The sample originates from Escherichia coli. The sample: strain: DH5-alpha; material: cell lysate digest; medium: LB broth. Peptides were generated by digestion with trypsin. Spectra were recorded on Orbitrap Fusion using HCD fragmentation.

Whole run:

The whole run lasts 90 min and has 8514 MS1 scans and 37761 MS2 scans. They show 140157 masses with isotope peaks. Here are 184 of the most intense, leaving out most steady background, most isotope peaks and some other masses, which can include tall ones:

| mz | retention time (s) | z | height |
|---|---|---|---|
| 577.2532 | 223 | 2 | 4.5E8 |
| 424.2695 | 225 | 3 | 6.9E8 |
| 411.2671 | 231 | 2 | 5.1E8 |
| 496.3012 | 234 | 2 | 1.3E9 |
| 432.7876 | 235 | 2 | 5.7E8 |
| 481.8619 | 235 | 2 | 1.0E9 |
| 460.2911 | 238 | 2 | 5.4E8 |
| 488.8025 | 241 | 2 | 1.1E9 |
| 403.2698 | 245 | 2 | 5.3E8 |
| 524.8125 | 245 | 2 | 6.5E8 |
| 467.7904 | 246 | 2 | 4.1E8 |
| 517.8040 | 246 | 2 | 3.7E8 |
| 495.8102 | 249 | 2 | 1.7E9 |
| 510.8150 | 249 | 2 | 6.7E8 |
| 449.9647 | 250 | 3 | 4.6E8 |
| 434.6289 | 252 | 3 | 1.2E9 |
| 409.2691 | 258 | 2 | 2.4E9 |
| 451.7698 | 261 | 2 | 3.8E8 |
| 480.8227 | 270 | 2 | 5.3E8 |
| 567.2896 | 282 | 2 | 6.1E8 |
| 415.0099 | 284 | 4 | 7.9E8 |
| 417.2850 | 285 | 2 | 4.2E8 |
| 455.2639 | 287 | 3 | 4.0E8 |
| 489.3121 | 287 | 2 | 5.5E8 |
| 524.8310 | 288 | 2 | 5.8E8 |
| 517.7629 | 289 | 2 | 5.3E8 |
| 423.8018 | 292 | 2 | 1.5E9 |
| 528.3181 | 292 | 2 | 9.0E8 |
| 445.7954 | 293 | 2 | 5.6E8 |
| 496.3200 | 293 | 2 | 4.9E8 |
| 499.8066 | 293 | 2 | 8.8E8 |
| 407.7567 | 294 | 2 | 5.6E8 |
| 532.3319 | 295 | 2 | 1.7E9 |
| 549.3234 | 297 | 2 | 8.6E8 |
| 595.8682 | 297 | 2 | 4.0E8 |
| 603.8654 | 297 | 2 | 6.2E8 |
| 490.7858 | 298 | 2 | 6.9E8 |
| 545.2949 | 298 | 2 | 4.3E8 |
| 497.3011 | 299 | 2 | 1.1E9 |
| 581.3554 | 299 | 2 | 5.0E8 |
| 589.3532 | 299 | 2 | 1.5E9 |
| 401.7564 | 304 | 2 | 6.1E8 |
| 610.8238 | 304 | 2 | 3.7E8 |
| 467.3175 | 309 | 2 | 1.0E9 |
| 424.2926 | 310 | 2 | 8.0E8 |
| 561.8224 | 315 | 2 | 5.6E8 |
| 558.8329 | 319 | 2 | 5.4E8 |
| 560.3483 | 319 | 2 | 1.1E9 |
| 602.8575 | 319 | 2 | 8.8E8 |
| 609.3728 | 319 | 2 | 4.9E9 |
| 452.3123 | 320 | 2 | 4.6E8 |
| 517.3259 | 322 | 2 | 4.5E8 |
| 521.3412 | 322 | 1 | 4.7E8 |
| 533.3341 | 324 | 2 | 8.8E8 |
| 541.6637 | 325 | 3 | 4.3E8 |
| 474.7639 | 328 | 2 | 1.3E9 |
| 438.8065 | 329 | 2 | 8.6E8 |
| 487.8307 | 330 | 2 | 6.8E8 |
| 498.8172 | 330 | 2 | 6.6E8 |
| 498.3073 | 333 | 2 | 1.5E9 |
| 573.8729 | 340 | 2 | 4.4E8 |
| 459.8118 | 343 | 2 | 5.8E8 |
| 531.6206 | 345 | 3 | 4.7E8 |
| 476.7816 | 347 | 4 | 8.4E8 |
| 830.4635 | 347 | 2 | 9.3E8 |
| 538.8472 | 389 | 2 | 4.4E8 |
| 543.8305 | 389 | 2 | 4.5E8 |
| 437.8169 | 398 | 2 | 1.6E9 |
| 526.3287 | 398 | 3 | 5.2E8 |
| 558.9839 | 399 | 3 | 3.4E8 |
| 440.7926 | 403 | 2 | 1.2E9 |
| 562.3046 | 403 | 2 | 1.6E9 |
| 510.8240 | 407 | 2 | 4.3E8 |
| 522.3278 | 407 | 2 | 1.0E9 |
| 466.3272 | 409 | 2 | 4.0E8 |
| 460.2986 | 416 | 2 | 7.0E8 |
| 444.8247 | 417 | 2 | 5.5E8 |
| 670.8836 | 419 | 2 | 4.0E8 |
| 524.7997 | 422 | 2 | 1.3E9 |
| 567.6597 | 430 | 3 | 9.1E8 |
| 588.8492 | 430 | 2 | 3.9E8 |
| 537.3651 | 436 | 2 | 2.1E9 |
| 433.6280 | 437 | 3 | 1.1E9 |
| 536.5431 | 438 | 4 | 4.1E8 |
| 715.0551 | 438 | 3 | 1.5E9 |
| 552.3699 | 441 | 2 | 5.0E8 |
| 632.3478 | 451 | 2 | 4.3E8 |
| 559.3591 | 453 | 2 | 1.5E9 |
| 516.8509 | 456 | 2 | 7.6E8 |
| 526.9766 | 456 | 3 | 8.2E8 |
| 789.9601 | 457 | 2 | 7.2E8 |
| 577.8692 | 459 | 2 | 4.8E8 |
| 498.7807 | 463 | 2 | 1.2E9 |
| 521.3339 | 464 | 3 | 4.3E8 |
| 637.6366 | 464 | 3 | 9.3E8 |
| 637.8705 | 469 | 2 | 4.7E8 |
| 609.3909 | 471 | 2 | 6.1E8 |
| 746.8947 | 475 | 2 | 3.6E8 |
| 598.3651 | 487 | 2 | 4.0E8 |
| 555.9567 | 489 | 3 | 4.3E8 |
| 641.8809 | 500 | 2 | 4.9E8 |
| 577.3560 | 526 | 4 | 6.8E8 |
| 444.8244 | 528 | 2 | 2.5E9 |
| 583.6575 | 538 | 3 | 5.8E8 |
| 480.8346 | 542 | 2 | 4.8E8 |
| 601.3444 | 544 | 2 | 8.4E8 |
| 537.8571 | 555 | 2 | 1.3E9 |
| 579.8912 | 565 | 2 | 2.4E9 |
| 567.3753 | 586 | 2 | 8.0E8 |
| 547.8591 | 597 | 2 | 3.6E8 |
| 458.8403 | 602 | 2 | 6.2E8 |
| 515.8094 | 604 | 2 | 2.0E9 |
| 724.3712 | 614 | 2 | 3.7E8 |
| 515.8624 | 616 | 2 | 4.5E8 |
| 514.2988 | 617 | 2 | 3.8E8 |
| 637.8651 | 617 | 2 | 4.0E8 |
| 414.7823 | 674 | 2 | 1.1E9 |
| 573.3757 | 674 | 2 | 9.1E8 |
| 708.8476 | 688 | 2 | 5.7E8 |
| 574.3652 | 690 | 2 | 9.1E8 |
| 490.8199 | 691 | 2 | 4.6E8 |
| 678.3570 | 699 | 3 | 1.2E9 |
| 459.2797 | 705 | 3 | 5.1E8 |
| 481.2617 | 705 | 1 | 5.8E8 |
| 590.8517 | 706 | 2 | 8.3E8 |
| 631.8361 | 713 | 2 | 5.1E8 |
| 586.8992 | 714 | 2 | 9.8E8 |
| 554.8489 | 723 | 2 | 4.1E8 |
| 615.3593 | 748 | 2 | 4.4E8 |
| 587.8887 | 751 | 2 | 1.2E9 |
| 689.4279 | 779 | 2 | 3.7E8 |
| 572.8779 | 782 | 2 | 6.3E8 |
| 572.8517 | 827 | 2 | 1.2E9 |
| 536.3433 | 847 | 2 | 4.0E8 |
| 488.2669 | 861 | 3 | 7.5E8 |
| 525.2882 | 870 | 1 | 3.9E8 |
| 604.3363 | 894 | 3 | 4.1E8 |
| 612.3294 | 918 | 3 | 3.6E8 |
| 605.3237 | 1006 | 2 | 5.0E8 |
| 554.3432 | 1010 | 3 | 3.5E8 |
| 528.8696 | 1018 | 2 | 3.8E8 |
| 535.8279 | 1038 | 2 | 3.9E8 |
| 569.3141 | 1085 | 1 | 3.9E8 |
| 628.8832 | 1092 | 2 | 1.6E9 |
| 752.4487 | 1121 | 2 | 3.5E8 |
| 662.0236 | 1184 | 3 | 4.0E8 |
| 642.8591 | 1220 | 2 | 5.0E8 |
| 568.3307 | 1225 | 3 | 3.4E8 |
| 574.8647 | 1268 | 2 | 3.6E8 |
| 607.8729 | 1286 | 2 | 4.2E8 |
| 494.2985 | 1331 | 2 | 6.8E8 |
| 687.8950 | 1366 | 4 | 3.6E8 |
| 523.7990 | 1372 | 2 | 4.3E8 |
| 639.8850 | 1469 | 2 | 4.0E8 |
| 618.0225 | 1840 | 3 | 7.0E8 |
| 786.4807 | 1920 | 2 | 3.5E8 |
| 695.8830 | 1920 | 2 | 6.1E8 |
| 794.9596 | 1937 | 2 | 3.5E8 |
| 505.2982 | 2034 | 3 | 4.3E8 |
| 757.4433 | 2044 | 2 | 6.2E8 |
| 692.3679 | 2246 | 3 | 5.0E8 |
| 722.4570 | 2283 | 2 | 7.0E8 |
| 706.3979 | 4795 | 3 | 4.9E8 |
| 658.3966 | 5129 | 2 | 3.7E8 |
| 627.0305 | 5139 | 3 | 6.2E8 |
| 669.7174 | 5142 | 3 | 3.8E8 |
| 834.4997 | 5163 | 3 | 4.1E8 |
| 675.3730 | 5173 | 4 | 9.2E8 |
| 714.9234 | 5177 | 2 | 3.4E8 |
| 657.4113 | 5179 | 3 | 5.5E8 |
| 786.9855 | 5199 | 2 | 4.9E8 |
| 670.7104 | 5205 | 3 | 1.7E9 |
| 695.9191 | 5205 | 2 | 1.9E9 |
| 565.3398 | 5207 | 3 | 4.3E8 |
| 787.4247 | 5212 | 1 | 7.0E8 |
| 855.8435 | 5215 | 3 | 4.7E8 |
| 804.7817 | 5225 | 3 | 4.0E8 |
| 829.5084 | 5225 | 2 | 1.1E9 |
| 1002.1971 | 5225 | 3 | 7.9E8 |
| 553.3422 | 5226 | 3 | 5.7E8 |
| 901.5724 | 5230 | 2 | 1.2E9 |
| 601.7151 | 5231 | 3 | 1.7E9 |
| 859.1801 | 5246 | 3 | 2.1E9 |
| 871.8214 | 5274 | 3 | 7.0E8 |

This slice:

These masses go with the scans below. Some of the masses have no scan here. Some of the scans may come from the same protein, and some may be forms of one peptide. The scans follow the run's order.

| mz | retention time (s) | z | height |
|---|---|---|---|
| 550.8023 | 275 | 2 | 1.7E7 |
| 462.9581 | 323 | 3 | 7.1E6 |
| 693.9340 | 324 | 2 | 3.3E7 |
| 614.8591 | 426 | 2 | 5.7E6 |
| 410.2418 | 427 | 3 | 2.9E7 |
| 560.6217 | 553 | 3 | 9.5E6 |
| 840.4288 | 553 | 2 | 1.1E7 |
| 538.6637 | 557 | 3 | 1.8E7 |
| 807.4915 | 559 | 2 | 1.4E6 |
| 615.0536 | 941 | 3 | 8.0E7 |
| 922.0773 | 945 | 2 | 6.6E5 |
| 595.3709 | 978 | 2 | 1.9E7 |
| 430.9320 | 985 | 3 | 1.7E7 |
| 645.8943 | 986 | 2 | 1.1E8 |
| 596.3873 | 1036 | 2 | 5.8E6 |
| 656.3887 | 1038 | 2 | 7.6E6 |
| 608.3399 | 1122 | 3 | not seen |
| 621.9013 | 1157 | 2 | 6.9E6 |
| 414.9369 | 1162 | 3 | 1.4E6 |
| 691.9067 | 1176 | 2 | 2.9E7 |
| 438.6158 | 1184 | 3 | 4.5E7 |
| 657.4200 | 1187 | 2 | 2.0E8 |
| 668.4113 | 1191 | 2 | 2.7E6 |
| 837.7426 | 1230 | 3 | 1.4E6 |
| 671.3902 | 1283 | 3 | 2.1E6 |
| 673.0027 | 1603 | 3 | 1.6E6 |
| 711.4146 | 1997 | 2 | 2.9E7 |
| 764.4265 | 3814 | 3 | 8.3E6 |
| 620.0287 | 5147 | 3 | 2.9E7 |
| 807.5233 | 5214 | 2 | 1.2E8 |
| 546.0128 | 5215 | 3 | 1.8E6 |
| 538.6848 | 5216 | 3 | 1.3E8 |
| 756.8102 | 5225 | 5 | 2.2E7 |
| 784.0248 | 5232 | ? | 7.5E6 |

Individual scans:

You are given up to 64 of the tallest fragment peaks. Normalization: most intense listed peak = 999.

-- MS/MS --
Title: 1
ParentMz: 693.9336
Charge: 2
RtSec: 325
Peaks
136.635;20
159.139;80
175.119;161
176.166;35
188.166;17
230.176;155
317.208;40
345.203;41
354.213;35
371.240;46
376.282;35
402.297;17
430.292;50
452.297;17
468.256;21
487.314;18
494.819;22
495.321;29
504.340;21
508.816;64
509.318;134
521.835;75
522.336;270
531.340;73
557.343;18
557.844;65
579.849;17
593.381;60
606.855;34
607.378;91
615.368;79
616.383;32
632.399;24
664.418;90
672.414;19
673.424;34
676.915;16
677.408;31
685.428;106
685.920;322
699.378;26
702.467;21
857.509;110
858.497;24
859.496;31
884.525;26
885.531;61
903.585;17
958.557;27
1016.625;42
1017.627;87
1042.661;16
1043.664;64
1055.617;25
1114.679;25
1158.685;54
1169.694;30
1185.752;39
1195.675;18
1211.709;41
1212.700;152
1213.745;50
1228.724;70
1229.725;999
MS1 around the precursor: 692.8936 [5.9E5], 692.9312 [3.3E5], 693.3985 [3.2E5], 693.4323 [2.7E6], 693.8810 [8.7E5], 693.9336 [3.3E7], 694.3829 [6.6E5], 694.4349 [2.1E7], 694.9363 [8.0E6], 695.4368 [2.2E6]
Best candidate: [+229.1629]-DK[+229.1629]LSNPVR - 0.90
Fragment annotation: 175.119 [y1], 371.240 [y3], 1042.661 [y7], 521.835 [y7^2+], 345.203 [b1], 702.467 [b2], 1016.625 [b5], 508.816 [b5^2+], 557.343 [b6^2+], 354.213 [y3-NH3], 468.256 [y4-NH3], 685.428 [b2-NH3], 885.531 [b4-NH3], 317.208 [a1]

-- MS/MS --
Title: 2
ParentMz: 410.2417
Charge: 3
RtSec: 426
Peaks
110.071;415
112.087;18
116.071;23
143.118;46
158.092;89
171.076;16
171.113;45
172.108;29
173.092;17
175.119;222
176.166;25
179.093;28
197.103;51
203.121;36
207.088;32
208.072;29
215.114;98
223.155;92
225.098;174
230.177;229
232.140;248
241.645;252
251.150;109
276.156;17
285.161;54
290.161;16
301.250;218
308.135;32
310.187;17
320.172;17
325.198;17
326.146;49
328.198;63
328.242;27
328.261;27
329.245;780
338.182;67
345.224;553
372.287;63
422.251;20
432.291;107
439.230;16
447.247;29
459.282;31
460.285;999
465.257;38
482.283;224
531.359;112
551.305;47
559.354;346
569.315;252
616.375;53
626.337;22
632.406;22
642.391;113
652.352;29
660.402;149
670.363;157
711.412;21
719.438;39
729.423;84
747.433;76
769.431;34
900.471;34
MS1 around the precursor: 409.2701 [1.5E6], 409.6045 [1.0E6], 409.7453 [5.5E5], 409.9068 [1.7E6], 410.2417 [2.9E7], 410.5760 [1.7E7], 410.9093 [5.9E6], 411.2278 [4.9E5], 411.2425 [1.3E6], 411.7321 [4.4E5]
Best candidate: [+229.1629]-VMVTSHLGR - 0.99
Fragment annotation: 175.119 [y1], 232.140 [y2], 345.224 [y3], 482.283 [y4], 241.645 [y4^2+], 569.315 [y5], 285.161 [y5^2+], 670.363 [y6], 769.431 [y7], 900.471 [y8], 660.402 [b4], 747.433 [b5], 158.092 [y1-NH3], 215.114 [y2-NH3], 328.198 [y3-NH3], 465.257 [y4-NH3], 551.305 [y5-H2O], 276.156 [y5-H2O^2+], 652.352 [y6-H2O], 642.391 [b4-H2O], 729.423 [b5-H2O], 143.118 [int. LG-CO], 171.113 [int. LG], 197.103 [int. SH-CO], 207.088 [int. SH-H2O], 223.155 [int. HL-CO], 225.098 [int. SH], 251.150 [int. HL], 308.135 [int. TSH-H2O], 320.172 [int. SHL-H2O], 326.146 [int. TSH], 338.182 [int. SHL], 439.230 [int. TSHL], 110.071 [imm(H)], 112.087 [imm(R-NH3)]

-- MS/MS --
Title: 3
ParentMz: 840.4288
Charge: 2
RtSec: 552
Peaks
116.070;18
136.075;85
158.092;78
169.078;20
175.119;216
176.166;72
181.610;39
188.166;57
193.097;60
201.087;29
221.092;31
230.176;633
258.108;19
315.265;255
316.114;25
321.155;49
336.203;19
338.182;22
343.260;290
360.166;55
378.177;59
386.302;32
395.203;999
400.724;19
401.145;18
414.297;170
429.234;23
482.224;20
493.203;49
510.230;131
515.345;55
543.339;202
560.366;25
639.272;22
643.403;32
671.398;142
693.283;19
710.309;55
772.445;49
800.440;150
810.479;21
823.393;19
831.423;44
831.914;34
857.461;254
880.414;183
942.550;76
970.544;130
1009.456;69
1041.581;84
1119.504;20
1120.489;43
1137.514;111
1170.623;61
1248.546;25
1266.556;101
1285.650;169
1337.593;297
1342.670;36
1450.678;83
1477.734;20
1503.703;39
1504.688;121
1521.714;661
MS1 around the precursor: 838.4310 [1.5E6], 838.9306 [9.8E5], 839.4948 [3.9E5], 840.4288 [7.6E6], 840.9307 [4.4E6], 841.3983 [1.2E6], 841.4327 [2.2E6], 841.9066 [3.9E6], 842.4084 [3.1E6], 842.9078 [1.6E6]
Best candidate: [+229.1629]-IAEQEGIAEDGYR - 0.99
Fragment annotation: 175.119 [y1], 338.182 [y2], 395.203 [y3], 510.230 [y4], 639.272 [y5], 710.309 [y6], 823.393 [y7], 880.414 [y8], 1009.456 [y9], 1137.514 [y10], 1266.556 [y11], 1337.593 [y12], 543.339 [b3], 671.398 [b4], 800.440 [b5], 857.461 [b6], 970.544 [b7], 1041.581 [b8], 1170.623 [b9], 1285.650 [b10], 1342.670 [b11], 158.092 [y1-NH3], 321.155 [y2-NH3], 378.177 [y3-NH3], 493.203 [y4-NH3], 693.283 [y6-NH3], 1119.504 [y10-H2O], 1120.489 [y10-NH3], 1248.546 [y11-H2O], 942.550 [a7], 831.423 [p-H2O^2+], 831.914 [p-NH3^2+], 193.097 [int. GY-CO], 201.087 [int. AE], 221.092 [int. GY], 258.108 [int. EQ], 316.114 [int. AED], 136.075 [imm(Y)]

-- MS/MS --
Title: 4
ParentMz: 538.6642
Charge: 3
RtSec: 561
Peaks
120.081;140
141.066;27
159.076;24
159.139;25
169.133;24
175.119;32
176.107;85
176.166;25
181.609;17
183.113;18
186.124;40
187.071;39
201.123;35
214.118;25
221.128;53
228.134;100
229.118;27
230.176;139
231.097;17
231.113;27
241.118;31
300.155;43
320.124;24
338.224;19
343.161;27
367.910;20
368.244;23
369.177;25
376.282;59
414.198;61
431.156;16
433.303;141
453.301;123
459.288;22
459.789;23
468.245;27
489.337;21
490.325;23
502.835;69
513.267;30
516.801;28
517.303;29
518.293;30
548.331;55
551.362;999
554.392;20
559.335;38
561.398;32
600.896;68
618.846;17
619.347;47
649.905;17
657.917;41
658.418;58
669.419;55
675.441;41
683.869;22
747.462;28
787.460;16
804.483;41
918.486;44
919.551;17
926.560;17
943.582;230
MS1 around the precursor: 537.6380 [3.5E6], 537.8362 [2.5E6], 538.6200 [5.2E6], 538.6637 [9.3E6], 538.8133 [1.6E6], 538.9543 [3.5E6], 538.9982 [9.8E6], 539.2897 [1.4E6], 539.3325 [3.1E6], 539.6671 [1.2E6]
Best candidate: ADLNVPVK[+229.1629]DGK[+229.1629] - 0.99
Fragment annotation: 376.282 [y1], 433.303 [y2], 548.331 [y3], 453.301 [y4^2+], 502.835 [y5^2+], 551.362 [y6^2+], 600.896 [y7^2+], 657.917 [y8^2+], 187.071 [b2], 300.155 [b3], 414.198 [b4], 513.267 [b5], 159.076 [a2], 554.392 [int. PVK[+229.1629]], 669.419 [int. PVK[+229.1629]D], 658.418 [y8^2+ isotope]

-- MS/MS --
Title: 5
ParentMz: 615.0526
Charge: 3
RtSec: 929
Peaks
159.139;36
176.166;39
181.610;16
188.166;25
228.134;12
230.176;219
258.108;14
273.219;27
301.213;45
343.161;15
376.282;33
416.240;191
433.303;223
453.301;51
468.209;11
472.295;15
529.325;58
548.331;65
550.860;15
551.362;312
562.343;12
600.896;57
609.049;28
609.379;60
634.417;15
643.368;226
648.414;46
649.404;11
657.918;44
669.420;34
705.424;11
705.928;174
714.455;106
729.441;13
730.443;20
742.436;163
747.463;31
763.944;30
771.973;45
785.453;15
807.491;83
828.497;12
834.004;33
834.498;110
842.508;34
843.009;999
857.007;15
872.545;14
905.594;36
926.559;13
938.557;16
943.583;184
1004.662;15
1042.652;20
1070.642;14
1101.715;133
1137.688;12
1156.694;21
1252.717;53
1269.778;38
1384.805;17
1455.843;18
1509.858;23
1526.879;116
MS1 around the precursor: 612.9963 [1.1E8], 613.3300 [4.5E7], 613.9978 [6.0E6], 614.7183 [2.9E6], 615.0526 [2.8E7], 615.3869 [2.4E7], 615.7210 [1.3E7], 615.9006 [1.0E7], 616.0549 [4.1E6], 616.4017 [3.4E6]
Against scan 4, the neutral mass is about 229.17 Da heavier. The peaks in common include scan 4's y1, y2, y3, y4^2+, y6^2+, y7^2+ and y8^2+. Moved by the same mass: scan 4's b2 to 416.240, b3 to 529.325, b4 to 643.368, b5 to 742.436.
Best candidate: [+229.1629]-ADLNVPVK[+229.1629]DGK[+229.1629] - 0.99
Fragment annotation: 376.282 [y1], 433.303 [y2], 548.331 [y3], 905.594 [y4], 453.301 [y4^2+], 1004.662 [y5], 1101.715 [y6], 551.362 [y6^2+], 600.896 [y7^2+], 657.918 [y8^2+], 714.455 [y9^2+], 771.973 [y10^2+], 301.213 [b1], 416.240 [b2], 529.325 [b3], 643.368 [b4], 742.436 [b5], 938.557 [b7], 648.414 [b8^2+], 705.928 [b9^2+], 649.404 [y8-NH3^2+], 273.219 [a1], 609.049 [p-H2O^3+], 609.379 [p-NH3^3+], 669.420 [int. PVK[+229.1629]D]

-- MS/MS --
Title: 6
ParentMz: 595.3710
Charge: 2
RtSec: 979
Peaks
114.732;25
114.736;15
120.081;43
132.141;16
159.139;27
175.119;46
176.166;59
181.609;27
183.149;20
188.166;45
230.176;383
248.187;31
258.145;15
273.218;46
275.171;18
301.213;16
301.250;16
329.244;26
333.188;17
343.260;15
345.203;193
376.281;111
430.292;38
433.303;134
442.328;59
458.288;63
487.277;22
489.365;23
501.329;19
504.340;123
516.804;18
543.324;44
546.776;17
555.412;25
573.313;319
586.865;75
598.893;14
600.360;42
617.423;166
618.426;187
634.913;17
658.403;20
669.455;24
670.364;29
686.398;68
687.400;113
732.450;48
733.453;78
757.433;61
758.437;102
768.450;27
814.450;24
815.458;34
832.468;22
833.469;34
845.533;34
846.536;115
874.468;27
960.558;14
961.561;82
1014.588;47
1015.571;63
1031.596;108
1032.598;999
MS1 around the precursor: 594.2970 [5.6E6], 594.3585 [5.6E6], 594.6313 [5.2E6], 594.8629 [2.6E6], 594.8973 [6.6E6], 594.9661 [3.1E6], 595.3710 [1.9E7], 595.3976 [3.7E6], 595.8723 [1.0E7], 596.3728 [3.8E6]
Best candidate: [+229.1629]-DLDLAGK[+229.1629] - 0.99
Fragment annotation: 376.281 [y1], 433.303 [y2], 504.340 [y3], 617.423 [y4], 732.450 [y5], 845.533 [y6], 345.203 [b1], 458.288 [b2], 573.313 [b3], 686.398 [b4], 757.433 [b5], 814.450 [b6], 430.292 [a2], 658.403 [a4], 586.865 [p-NH3^2+]

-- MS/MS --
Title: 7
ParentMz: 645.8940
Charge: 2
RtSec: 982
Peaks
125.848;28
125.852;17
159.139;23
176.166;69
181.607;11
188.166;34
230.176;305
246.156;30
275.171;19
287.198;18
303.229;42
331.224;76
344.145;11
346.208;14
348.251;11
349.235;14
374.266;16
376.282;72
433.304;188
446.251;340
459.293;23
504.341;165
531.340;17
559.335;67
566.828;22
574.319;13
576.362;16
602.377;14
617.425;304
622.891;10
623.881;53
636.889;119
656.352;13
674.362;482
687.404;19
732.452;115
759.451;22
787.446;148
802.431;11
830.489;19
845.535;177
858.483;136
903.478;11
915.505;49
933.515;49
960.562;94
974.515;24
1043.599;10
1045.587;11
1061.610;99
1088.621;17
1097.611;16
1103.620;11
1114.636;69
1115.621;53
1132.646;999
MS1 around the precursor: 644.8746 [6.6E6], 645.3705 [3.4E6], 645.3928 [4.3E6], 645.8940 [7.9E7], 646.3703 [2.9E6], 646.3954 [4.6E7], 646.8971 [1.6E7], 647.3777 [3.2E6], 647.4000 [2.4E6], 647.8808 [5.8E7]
Against scan 6, the neutral mass is about 101.05 Da heavier. Recurring here: scan 6's y1, y2, y3, y4, y5 and y6. Shifted by that mass: scan 6's b1 to 446.251 (b2 here), b2 to 559.335 (b3 here), b3 to 674.362 (b4 here), b4 to 787.446 (b5 here), b5 to 858.483 (b6 here).
Best candidate: [+229.1629]-TDLDLAGK[+229.1629] - 0.99
Fragment annotation: 376.282 [y1], 433.304 [y2], 504.341 [y3], 617.425 [y4], 732.452 [y5], 845.535 [y6], 960.562 [y7], 331.224 [b1], 446.251 [b2], 559.335 [b3], 674.362 [b4], 787.446 [b5], 858.483 [b6], 915.505 [b7], 656.352 [b4-H2O], 303.229 [a1], 531.340 [a3], 759.451 [a5], 830.489 [a6], 636.889 [p-H2O^2+]

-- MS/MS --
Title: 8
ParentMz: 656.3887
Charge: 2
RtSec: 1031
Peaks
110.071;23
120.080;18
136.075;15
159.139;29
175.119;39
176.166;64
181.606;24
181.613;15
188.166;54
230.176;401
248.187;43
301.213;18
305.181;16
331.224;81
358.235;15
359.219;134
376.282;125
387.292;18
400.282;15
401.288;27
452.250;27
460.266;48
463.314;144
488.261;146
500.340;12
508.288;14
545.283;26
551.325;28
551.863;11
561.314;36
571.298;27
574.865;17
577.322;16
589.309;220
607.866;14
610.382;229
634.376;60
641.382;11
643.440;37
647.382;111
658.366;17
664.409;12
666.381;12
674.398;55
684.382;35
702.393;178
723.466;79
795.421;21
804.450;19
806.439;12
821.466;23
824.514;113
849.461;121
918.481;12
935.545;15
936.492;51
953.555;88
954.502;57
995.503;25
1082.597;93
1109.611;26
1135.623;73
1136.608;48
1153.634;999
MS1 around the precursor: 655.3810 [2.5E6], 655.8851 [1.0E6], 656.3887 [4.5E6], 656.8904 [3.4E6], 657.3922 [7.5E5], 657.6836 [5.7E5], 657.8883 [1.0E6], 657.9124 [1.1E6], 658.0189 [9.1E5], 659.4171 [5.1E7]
Best candidate: [+229.1629]-EETIFSK[+229.1629] - 0.99
Fragment annotation: 376.282 [y1], 463.314 [y2], 610.382 [y3], 723.466 [y4], 824.514 [y5], 953.555 [y6], 359.219 [b1], 488.261 [b2], 589.309 [b3], 702.393 [b4], 849.461 [b5], 936.492 [b6], 935.545 [y6-H2O], 571.298 [b3-H2O], 684.382 [b4-H2O], 918.481 [b6-H2O], 331.224 [a1], 460.266 [a2], 561.314 [a3], 674.398 [a4], 821.466 [a5], 647.382 [p-H2O^2+], 120.080 [imm(F)]

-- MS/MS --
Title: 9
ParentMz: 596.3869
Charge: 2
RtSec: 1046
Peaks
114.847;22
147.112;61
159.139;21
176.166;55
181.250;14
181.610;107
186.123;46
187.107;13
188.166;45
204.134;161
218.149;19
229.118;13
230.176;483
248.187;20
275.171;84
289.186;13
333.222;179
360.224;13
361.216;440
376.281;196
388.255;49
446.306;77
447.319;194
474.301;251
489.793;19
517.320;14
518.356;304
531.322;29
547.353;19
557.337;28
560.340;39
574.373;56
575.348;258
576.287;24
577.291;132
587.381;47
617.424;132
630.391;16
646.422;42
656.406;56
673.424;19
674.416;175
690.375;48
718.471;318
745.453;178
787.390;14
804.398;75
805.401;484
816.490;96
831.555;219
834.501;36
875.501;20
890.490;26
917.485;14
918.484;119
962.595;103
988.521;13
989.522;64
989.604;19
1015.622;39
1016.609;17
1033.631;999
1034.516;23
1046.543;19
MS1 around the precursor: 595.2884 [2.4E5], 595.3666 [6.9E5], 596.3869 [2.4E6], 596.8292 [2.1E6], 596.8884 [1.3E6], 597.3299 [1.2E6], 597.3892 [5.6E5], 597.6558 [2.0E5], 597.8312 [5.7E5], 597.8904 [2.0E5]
Best candidate: [+229.1629]-MITVAAK[+229.1629] - 0.99
Fragment annotation: 376.281 [y1], 447.319 [y2], 518.356 [y3], 617.424 [y4], 718.471 [y5], 831.555 [y6], 361.216 [b1], 474.301 [b2], 575.348 [b3], 674.416 [b4], 745.453 [b5], 816.490 [b6], 557.337 [b3-H2O], 656.406 [b4-H2O], 333.222 [a1], 446.306 [a2], 547.353 [a3], 646.422 [a4], 587.381 [p-H2O^2+]

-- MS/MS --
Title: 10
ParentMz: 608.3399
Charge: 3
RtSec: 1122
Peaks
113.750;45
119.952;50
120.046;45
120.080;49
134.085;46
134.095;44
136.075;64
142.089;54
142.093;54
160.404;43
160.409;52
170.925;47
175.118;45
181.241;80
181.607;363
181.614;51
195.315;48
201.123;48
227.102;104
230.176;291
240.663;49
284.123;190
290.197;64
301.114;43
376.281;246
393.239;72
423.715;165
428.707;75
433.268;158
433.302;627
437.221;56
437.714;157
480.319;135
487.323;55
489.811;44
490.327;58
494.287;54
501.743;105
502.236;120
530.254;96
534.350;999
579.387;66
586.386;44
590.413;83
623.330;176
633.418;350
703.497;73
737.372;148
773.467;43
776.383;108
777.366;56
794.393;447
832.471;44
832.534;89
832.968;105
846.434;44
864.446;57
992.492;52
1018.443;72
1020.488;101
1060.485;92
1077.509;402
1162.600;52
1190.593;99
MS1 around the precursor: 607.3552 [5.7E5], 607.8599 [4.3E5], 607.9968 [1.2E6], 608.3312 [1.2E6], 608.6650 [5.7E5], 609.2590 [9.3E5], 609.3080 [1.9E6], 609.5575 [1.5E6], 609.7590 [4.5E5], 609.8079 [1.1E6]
Best candidate: [+229.1629]-YTENGPEGLVTGK[+229.1629] - 0.99
Fragment annotation: 376.281 [y1], 433.302 [y2], 534.350 [y3], 633.418 [y4], 393.239 [b1], 494.287 [b2], 623.330 [b3], 737.372 [b4], 794.393 [b5], 1020.488 [b7], 1077.509 [b8], 1190.593 [b9], 776.383 [b5-H2O], 777.366 [b5-NH3], 1060.485 [b8-NH3], 992.492 [a7], 1162.600 [a9], 136.075 [imm(Y)]

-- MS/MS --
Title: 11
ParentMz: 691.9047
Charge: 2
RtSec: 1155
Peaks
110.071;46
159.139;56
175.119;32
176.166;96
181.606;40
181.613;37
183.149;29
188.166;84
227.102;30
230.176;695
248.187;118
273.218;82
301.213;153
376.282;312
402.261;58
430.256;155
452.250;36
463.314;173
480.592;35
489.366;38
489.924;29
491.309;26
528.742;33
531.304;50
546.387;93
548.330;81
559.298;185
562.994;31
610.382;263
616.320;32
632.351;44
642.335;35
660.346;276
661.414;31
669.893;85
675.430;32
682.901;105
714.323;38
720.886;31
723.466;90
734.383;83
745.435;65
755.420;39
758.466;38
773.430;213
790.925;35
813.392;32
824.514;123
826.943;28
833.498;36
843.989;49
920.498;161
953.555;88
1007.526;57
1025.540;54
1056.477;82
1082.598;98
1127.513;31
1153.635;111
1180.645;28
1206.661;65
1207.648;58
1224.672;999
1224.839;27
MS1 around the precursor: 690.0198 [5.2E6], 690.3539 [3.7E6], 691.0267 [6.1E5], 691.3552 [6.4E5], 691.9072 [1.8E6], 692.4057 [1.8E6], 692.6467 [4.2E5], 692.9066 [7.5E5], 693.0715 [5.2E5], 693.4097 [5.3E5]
Compared with scan 8, the neutral mass is about 71.03 Da heavier. Shared peaks include scan 8's y1, y2, y3, y4, y5 and y6. Shifted by that mass: scan 8's b1 to 430.256 (b2 here), b2 to 559.298 (b3 here), b3 to 660.346 (b4 here), b4 to 773.430 (b5 here), b5 to 920.498 (b6 here).
Best candidate: [+229.1629]-AEETIFSK[+229.1629] - 0.99
Fragment annotation: 376.282 [y1], 463.314 [y2], 610.382 [y3], 723.466 [y4], 824.514 [y5], 953.555 [y6], 1082.598 [y7], 301.213 [b1], 430.256 [b2], 559.298 [b3], 660.346 [b4], 773.430 [b5], 920.498 [b6], 1007.526 [b7], 642.335 [b4-H2O], 755.420 [b5-H2O], 273.218 [a1], 402.261 [a2], 531.304 [a3], 632.351 [a4], 745.435 [a5], 682.901 [p-H2O^2+]

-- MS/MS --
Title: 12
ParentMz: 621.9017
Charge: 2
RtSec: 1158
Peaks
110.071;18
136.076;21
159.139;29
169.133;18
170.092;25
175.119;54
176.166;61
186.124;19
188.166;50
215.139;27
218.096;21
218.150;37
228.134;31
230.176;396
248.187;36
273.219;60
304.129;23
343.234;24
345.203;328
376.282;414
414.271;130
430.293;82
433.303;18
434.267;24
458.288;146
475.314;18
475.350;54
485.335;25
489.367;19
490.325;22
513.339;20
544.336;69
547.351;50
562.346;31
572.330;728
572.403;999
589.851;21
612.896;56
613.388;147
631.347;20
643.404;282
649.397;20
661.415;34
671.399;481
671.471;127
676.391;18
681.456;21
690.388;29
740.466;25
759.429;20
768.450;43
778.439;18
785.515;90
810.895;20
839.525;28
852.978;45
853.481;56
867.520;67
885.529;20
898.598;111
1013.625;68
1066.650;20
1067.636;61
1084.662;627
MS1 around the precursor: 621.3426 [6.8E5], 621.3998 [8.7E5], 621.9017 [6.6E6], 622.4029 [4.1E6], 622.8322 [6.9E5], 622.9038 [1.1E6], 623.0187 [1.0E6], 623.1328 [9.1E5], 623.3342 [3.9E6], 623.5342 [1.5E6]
Best candidate: [+229.1629]-DLNVPVK[+229.1629] - 0.99
Fragment annotation: 376.282 [y1], 475.350 [y2], 572.403 [y3], 671.471 [y4], 785.515 [y5], 898.598 [y6], 345.203 [b1], 458.288 [b2], 572.330 [b3], 671.399 [b4], 768.450 [b5], 867.520 [b6], 430.293 [a2], 544.336 [a3], 643.404 [a4], 839.525 [a6], 612.896 [p-H2O^2+], 613.388 [p-NH3^2+]

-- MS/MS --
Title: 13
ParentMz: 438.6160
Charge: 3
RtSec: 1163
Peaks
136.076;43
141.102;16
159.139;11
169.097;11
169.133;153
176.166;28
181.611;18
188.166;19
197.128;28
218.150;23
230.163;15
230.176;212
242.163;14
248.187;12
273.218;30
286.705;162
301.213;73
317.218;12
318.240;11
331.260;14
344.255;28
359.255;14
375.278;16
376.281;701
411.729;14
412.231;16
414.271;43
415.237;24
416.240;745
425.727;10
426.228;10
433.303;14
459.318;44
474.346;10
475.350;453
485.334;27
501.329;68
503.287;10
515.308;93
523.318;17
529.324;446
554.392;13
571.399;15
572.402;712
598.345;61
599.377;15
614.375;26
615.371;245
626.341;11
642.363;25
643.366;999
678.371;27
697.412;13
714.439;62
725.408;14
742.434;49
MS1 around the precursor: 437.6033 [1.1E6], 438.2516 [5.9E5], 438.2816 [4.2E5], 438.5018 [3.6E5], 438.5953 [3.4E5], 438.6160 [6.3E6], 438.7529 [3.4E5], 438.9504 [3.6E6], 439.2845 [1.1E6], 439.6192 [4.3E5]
Relative to scan 12, the neutral mass is about 71.04 Da heavier. Shared peaks include scan 12's y1, y2 and y3. Moved by the same mass: that scan's b1 to 416.240 (b2 here), b2 to 529.324 (b3 here), b3 to 643.366 (b4 here), b4 to 742.434 (b5 here).
Best candidate: [+229.1629]-ADLNVPVK[+229.1629] - 0.99
Fragment annotation: 376.281 [y1], 475.350 [y2], 572.402 [y3], 286.705 [y3^2+], 301.213 [b1], 416.240 [b2], 529.324 [b3], 643.366 [b4], 742.434 [b5], 359.255 [y1-NH3], 554.392 [y3-H2O], 626.341 [b4-NH3], 725.408 [b5-NH3], 273.218 [a1], 501.329 [a3], 615.371 [a4], 714.439 [a5]

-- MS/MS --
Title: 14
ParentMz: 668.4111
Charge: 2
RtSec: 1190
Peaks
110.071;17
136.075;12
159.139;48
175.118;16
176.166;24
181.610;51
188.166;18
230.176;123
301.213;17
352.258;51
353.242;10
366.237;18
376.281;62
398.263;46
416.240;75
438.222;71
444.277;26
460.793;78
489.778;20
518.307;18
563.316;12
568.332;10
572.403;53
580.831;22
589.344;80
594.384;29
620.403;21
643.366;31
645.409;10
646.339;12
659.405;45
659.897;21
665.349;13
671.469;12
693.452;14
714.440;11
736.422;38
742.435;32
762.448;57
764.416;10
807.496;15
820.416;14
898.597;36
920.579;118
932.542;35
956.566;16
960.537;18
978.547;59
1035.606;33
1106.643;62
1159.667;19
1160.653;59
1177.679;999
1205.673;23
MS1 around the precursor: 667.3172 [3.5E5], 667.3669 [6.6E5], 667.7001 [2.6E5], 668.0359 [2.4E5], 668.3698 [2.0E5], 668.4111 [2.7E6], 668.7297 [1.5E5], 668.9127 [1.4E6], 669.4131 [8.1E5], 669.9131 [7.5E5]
Best candidate: no confident match

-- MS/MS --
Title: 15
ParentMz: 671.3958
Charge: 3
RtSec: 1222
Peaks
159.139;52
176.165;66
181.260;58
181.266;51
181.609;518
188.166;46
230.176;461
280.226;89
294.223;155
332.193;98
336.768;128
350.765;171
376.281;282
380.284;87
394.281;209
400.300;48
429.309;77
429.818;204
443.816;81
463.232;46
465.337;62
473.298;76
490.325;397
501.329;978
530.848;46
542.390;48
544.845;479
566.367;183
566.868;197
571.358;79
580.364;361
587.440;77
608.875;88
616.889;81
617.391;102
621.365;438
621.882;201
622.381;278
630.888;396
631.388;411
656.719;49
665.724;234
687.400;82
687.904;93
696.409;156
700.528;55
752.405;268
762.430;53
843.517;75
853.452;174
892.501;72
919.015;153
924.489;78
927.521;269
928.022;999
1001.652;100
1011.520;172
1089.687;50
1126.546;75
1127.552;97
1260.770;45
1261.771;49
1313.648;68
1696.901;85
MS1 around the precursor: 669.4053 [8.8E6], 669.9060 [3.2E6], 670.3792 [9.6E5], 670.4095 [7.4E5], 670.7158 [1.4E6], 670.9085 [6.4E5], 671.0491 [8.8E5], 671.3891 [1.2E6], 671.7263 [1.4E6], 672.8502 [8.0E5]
Best candidate: [+229.1629]-K[+229.1629]ISVDSATMMNK[+229.1629] - 0.99
Fragment annotation: 376.281 [y1], 490.325 [y2], 621.365 [y3], 752.405 [y4], 853.452 [y5], 924.489 [y6], 1011.520 [y7], 1126.546 [y8], 587.440 [b1], 294.223 [b1^2+], 700.528 [b2], 350.765 [b2^2+], 394.281 [b3^2+], 443.816 [b4^2+], 1001.652 [b5], 501.329 [b5^2+], 544.845 [b6^2+], 580.364 [b7^2+], 1260.770 [b8], 630.888 [b8^2+], 696.409 [b9^2+], 473.298 [y2-NH3], 571.358 [b7-H2O^2+], 621.882 [b8-H2O^2+], 622.381 [b8-NH3^2+], 687.400 [b9-H2O^2+], 687.904 [b9-NH3^2+], 665.724 [p-NH3^3+], 631.388 [b8^2+ isotope], 1127.552 [y8 isotope], 1261.771 [b8 isotope]

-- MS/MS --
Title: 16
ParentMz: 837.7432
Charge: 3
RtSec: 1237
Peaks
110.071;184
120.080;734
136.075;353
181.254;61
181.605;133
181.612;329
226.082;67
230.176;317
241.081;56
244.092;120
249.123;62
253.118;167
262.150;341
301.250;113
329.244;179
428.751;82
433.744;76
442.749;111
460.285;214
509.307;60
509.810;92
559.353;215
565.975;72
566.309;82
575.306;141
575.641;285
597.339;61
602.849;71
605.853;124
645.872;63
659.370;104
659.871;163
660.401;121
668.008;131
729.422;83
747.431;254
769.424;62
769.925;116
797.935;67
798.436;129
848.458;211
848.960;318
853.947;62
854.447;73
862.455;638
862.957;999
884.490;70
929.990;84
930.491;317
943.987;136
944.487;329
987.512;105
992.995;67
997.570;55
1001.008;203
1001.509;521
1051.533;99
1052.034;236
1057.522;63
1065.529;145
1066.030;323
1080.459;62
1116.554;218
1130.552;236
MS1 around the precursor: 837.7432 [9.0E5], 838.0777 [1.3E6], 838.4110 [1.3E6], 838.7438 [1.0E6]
Best candidate: [+229.1629]-VMVTSHLGRPTEGEYNEEFS - 0.99
Fragment annotation: 253.118 [y2], 329.244 [b1], 460.285 [b2], 559.353 [b3], 660.401 [b4], 747.431 [b5], 884.490 [b6], 442.749 [b6^2+], 997.570 [b7], 605.853 [b9^2+], 769.424 [b12^2+], 797.935 [b13^2+], 862.455 [b14^2+], 943.987 [b15^2+], 1001.008 [b16^2+], 1065.529 [b17^2+], 729.422 [b5-H2O], 433.744 [b6-H2O^2+], 597.339 [b9-NH3^2+], 645.872 [b10-NH3^2+], 853.947 [b14-NH3^2+], 301.250 [a1], 110.071 [imm(H)], 120.080 [imm(F)], 136.075 [imm(Y)], 798.436 [b13^2+ isotope], 854.447 [b14-NH3^2+ isotope], 862.957 [b14^2+ isotope], 1066.030 [b17^2+ isotope]

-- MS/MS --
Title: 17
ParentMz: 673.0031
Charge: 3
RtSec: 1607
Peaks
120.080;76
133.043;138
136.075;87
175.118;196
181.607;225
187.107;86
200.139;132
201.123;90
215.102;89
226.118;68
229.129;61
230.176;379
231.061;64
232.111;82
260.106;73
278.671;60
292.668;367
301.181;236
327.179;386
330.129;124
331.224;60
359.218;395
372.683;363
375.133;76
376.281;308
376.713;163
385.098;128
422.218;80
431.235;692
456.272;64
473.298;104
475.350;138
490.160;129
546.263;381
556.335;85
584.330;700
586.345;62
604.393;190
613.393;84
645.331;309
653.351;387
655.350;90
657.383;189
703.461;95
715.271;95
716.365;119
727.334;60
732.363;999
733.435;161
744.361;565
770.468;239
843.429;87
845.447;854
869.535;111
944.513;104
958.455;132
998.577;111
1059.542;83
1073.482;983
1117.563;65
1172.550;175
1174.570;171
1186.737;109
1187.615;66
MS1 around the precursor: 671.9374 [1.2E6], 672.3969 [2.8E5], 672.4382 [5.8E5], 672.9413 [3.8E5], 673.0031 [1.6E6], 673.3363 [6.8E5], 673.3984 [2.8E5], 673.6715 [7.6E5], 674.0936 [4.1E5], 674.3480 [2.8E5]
Best candidate: [+229.1629]-EPQC[+57.0215]VDDVLSVDANAR - 0.99
Fragment annotation: 175.118 [y1], 431.235 [y4], 546.263 [y5], 645.331 [y6], 732.363 [y7], 845.447 [y8], 944.513 [y9], 1059.542 [y10], 1174.570 [y11], 359.218 [b1], 456.272 [b2], 584.330 [b3], 744.361 [b4], 843.429 [b5], 958.455 [b6], 1073.482 [b7], 1172.550 [b8], 229.129 [y2-NH3], 727.334 [b4-NH3], 331.224 [a1], 556.335 [a3], 716.365 [a4], 187.107 [int. SV], 201.123 [int. LS], 215.102 [int. VD], 226.118 [int. PQ], 231.061 [int. DD], 232.111 [int. C[+57.0215]V-CO], 260.106 [int. C[+57.0215]V], 330.129 [int. VDD], 375.133 [int. C[+57.0215]VD], 490.160 [int. C[+57.0215]VDD], 715.271 [int. PQC[+57.0215]VDD], 133.043 [imm(C(cam))]

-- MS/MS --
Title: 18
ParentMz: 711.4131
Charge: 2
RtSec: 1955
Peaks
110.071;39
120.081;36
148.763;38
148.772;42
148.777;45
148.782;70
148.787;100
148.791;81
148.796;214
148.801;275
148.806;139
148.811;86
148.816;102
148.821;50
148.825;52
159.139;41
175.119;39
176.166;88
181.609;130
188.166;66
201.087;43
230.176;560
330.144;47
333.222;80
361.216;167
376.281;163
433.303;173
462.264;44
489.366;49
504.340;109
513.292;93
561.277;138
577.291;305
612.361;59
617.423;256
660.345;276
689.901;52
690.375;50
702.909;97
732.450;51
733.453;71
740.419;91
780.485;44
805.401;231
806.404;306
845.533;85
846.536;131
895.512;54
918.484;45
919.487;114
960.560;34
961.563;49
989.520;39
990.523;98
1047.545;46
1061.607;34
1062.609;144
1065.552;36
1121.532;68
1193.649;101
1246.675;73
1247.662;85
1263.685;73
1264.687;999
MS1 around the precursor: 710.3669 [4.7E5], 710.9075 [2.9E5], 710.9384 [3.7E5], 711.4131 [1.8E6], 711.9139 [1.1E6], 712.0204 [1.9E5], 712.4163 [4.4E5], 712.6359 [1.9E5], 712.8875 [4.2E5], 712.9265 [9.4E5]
Against scan 7, this peptide measures about 131.04 Da heavier. Shared peaks include that scan's y1, y2, y3, y4, y5, y6 and y7. Moved by the same mass: that scan's b1 to 462.264 (b2 here), b2 to 577.291 (b3 here), b3 to 690.375 (b4 here), b4 to 805.401 (b5 here), b5 to 918.484 (b6 here).
Best candidate: [+229.1629]-MTDLDLAGK[+229.1629] - 0.99
Fragment annotation: 376.281 [y1], 433.303 [y2], 504.340 [y3], 617.423 [y4], 732.450 [y5], 845.533 [y6], 960.560 [y7], 1061.607 [y8], 361.216 [b1], 462.264 [b2], 577.291 [b3], 690.375 [b4], 805.401 [b5], 918.484 [b6], 989.520 [b7], 333.222 [a1], 702.909 [p-NH3^2+]

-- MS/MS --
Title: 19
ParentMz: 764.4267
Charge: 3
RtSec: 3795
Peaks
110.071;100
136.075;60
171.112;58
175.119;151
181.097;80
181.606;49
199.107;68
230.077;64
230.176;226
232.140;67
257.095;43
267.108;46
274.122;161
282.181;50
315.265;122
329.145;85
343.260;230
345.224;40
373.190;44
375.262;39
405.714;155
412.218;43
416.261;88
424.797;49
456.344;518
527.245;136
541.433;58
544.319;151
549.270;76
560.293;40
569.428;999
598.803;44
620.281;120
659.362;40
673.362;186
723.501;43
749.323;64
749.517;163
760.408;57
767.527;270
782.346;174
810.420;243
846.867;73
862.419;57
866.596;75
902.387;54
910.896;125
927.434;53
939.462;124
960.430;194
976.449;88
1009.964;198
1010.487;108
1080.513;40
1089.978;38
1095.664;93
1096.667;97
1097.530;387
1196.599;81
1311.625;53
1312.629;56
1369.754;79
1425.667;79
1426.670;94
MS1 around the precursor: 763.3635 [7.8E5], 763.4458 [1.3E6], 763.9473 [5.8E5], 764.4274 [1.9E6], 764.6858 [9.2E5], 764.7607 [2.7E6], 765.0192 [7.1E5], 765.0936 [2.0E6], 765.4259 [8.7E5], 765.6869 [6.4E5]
Best candidate: [+229.1629]-ILIPTVNDVSAEHEQALGR - 0.99
Fragment annotation: 175.119 [y1], 232.140 [y2], 345.224 [y3], 416.261 [y4], 544.319 [y5], 673.362 [y6], 810.420 [y7], 405.714 [y7^2+], 939.462 [y8], 1097.530 [y10], 549.270 [y10^2+], 1196.599 [y11], 598.803 [y11^2+], 1311.625 [y12], 1425.667 [y13], 767.527 [b5], 866.596 [b6], 1095.664 [b8], 1080.513 [y10-NH3], 749.517 [b5-H2O], 171.112 [int. LG], 181.097 [int. PT-H2O], 199.107 [int. PT], 230.077 [int. ND], 267.108 [int. EH], 329.145 [int. VND], 412.218 [int. PTVN], 527.245 [int. PTVND], 110.071 [imm(H)], 1096.667 [b8 isotope], 1312.629 [y12 isotope], 1426.670 [y13 isotope]

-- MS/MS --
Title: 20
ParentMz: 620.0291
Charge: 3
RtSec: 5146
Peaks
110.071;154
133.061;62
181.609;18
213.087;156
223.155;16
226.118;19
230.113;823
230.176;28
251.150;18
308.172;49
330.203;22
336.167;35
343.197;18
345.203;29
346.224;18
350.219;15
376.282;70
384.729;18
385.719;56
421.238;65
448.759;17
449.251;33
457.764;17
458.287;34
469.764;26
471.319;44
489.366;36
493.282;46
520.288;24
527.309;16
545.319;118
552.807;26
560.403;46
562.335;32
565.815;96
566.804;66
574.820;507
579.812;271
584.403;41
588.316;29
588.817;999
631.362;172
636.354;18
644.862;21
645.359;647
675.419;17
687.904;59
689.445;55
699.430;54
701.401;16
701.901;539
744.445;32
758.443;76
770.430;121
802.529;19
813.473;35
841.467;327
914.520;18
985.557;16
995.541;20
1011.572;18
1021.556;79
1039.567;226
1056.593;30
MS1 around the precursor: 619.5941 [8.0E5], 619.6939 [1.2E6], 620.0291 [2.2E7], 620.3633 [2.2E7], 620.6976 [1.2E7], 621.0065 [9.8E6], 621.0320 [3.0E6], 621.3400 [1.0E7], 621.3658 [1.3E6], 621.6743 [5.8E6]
Best candidate: [+229.1629]-DISPQAPTHILIIPN - 0.99
Fragment annotation: 133.061 [y1], 230.113 [y2], 343.197 [y3], 345.203 [b1], 458.287 [b2], 545.319 [b3], 770.430 [b5], 841.467 [b6], 1039.567 [b8], 588.817 [b9^2+], 645.359 [b10^2+], 701.901 [b11^2+], 758.443 [b12^2+], 213.087 [y2-NH3], 527.309 [b3-H2O], 1021.556 [b8-H2O], 579.812 [b9-H2O^2+], 636.354 [b10-H2O^2+], 813.473 [a6], 1011.572 [a8], 223.155 [int. HI-CO], 226.118 [int. PQ], 251.150 [int. HI], 336.167 [int. PTH], 449.251 [int. PTHI], 562.335 [int. PTHIL], 675.419 [int. PTHILI], 110.071 [imm(H)]

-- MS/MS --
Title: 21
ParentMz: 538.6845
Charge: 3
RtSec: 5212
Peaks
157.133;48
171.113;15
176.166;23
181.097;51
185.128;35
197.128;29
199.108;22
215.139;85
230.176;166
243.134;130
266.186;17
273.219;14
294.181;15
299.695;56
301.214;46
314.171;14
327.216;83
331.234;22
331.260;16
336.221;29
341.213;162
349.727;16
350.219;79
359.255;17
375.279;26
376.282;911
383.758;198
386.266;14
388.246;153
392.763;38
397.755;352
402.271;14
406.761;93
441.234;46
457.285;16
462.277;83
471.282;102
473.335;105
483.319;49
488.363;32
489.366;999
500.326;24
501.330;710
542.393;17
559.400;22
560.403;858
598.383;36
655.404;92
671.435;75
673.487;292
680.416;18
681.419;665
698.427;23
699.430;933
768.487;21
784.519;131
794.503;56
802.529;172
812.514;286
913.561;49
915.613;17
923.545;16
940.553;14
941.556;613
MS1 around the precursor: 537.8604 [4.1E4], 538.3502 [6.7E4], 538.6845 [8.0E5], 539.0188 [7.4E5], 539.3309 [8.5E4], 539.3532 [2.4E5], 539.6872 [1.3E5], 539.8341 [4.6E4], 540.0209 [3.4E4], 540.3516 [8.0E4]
Best candidate: [+229.1629]-ASLPTIELALK[+229.1629] - 0.99
Fragment annotation: 376.282 [y1], 489.366 [y2], 560.403 [y3], 673.487 [y4], 802.529 [y5], 915.613 [y6], 301.214 [b1], 388.246 [b2], 501.330 [b3], 598.383 [b4], 699.430 [b5], 812.514 [b6], 941.556 [b7], 359.255 [y1-NH3], 542.393 [y3-H2O], 784.519 [y5-H2O], 392.763 [y5-H2O^2+], 500.326 [y7-NH3^2+], 483.319 [b3-H2O], 681.419 [b5-H2O], 794.503 [b6-H2O], 923.545 [b7-H2O], 273.219 [a1], 473.335 [a3], 671.435 [a5], 913.561 [a7], 157.133 [int. LA-CO], 171.113 [int. PT-CO], 181.097 [int. PT-H2O], 185.128 [int. LA], 197.128 [int. TI-H2O], 199.108 [int. PT], 215.139 [int. TI]

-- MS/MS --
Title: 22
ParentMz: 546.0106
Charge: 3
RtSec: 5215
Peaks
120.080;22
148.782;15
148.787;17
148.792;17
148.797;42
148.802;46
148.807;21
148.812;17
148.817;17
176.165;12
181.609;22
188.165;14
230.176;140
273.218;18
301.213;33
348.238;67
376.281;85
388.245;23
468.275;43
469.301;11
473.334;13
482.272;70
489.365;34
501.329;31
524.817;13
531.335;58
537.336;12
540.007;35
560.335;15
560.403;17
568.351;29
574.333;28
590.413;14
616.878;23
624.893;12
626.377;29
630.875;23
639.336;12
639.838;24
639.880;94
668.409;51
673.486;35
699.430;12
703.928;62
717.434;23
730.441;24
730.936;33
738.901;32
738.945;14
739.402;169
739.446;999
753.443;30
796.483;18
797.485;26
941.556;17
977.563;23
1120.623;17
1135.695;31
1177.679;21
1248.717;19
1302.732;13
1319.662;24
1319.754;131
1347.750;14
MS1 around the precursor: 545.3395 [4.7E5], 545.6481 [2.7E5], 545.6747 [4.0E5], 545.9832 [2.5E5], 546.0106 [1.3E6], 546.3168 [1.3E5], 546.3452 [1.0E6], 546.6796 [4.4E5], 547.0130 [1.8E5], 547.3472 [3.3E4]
Best candidate: [+229.1629]-ASLPTIELALK[+229.1629] with a sodium ion in place of a proton (+21.982 Da) (unlocalised) - 0.40
Fragment annotation: 376.281 [y1], 489.365 [y2], 560.403 [y3], 673.486 [y4], 469.301 [y6^2+], 1135.695 [y8], 568.351 [y8^2+], 624.893 [y9^2+], 668.409 [y10^2+], 301.213 [b1], 388.245 [b2], 501.329 [b3], 699.430 [b5], 273.218 [a1], 473.334 [a3], 540.007 [p-H2O^3+]

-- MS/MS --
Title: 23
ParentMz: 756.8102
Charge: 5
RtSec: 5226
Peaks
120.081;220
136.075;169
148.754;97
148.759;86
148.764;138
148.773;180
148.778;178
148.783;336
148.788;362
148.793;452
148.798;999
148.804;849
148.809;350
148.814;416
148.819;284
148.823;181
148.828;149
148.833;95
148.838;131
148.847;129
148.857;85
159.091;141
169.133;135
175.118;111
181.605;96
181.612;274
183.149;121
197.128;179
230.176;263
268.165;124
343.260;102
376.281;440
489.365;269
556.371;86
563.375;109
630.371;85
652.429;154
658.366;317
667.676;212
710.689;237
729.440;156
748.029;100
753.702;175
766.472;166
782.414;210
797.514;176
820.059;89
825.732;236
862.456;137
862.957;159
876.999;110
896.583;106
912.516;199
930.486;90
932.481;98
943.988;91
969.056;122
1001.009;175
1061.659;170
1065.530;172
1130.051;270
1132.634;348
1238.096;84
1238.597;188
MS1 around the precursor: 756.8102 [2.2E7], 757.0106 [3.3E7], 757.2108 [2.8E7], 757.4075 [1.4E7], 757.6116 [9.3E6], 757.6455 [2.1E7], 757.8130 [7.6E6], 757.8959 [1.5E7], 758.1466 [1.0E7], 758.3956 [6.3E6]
Relative to scan 16, the neutral mass is about 1268.81 Da heavier. Recurring here: scan 16's b14^2+, b15^2+, b16^2+ and b17^2+.
Best candidate: [+229.1629]-VMVTSHLGRPTEGEYNEEFSLLPVVNYLK[+229.1629] - 0.90
Fragment annotation: 376.281 [y1], 489.365 [y2], 652.429 [y3], 766.472 [y4], 1061.659 [y7], 862.456 [b14^2+], 943.988 [b15^2+], 1001.009 [b16^2+], 667.676 [b16^3+], 1065.530 [b17^2+], 710.689 [b17^3+], 1130.051 [b18^2+], 753.702 [b18^3+], 1238.096 [b20-H2O^2+], 1238.597 [b20-NH3^2+], 120.081 [imm(F)], 136.075 [imm(Y)], 862.957 [b14^2+ isotope]

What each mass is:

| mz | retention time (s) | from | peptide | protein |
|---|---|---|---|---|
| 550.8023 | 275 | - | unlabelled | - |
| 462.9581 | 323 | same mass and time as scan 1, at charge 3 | [+229.1629]-DK[+229.1629]LSNPVR | pgk |
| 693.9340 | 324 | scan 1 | [+229.1629]-DK[+229.1629]LSNPVR | pgk |
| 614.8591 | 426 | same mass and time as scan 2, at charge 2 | [+229.1629]-VMVTSHLGR | pgk |
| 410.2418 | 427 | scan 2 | [+229.1629]-VMVTSHLGR | pgk |
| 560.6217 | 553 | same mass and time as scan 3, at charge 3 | [+229.1629]-IAEQEGIAEDGYR | hinT |
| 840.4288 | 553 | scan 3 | [+229.1629]-IAEQEGIAEDGYR | hinT |
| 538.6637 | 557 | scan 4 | ADLNVPVK[+229.1629]DGK[+229.1629] | pgk |
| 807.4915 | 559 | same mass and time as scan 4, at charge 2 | ADLNVPVK[+229.1629]DGK[+229.1629] | pgk |
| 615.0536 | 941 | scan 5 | [+229.1629]-ADLNVPVK[+229.1629]DGK[+229.1629] | pgk |
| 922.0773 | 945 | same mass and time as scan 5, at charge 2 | [+229.1629]-ADLNVPVK[+229.1629]DGK[+229.1629] | pgk |
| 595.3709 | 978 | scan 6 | [+229.1629]-DLDLAGK[+229.1629] | pgk |
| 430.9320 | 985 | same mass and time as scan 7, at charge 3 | [+229.1629]-TDLDLAGK[+229.1629] | pgk |
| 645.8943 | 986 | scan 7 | [+229.1629]-TDLDLAGK[+229.1629] | pgk |
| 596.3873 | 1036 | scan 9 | [+229.1629]-MITVAAK[+229.1629] | hinT |
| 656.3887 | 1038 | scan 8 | [+229.1629]-EETIFSK[+229.1629] | hinT |
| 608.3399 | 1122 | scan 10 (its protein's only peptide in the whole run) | [+229.1629]-YTENGPEGLVTGK[+229.1629] | azoR (rests on one peptide) |
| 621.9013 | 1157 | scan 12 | [+229.1629]-DLNVPVK[+229.1629] | pgk |
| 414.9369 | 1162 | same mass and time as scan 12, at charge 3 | [+229.1629]-DLNVPVK[+229.1629] | pgk |
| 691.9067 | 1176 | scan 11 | [+229.1629]-AEETIFSK[+229.1629] | hinT |
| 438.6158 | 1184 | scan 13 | [+229.1629]-ADLNVPVK[+229.1629] | pgk |
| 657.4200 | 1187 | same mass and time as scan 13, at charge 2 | [+229.1629]-ADLNVPVK[+229.1629] | pgk |
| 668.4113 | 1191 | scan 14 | unlabelled | - |
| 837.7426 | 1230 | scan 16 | [+229.1629]-VMVTSHLGRPTEGEYNEEFS | pgk |
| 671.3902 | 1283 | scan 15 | [+229.1629]-K[+229.1629]ISVDSATMMNK[+229.1629] | dxr |
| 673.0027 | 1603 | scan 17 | [+229.1629]-EPQC[+57.0215]VDDVLSVDANAR | dxr |
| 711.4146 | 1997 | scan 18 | [+229.1629]-MTDLDLAGK[+229.1629] | pgk |
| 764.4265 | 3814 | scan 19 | [+229.1629]-ILIPTVNDVSAEHEQALGR | hinT |
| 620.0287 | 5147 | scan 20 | [+229.1629]-DISPQAPTHILIIPN | hinT |
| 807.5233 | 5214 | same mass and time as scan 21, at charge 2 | [+229.1629]-ASLPTIELALK[+229.1629] | pgk |
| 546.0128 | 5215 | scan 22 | [+229.1629]-ASLPTIELALK[+229.1629] with a sodium ion in place of a proton (+21.982 Da) (unlocalised) (only a guess) | pgk, if the peptide is right |
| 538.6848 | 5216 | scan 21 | [+229.1629]-ASLPTIELALK[+229.1629] | pgk |
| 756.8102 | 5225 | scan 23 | [+229.1629]-VMVTSHLGRPTEGEYNEEFSLLPVVNYLK[+229.1629] | pgk |
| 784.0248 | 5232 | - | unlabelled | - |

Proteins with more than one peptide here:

- Scans 1, 2, 4, 5, 6, 7, 12, 13, 16, 18, 21 and 23: 11 peptides of Phosphoglycerate kinase (pgk, P0A799). These scans cover residues 6-14, 20-30, 39-49 and 54-90 of its 387 residues. Scan 22 may belong here too.
- Scans 3, 8, 9, 11, 19 and 20: 6 peptides of Purine nucleoside phosphoramidase (hinT, P0ACE8). These scans cover residues 2-9 and 31-84 of its 119 residues.
- Scans 15 and 17: 2 peptides of 1-deoxy-D-xylulose 5-phosphate reductoisomerase (dxr, P45568). These scans cover residues 217-228 and 371-386 of its 398 residues.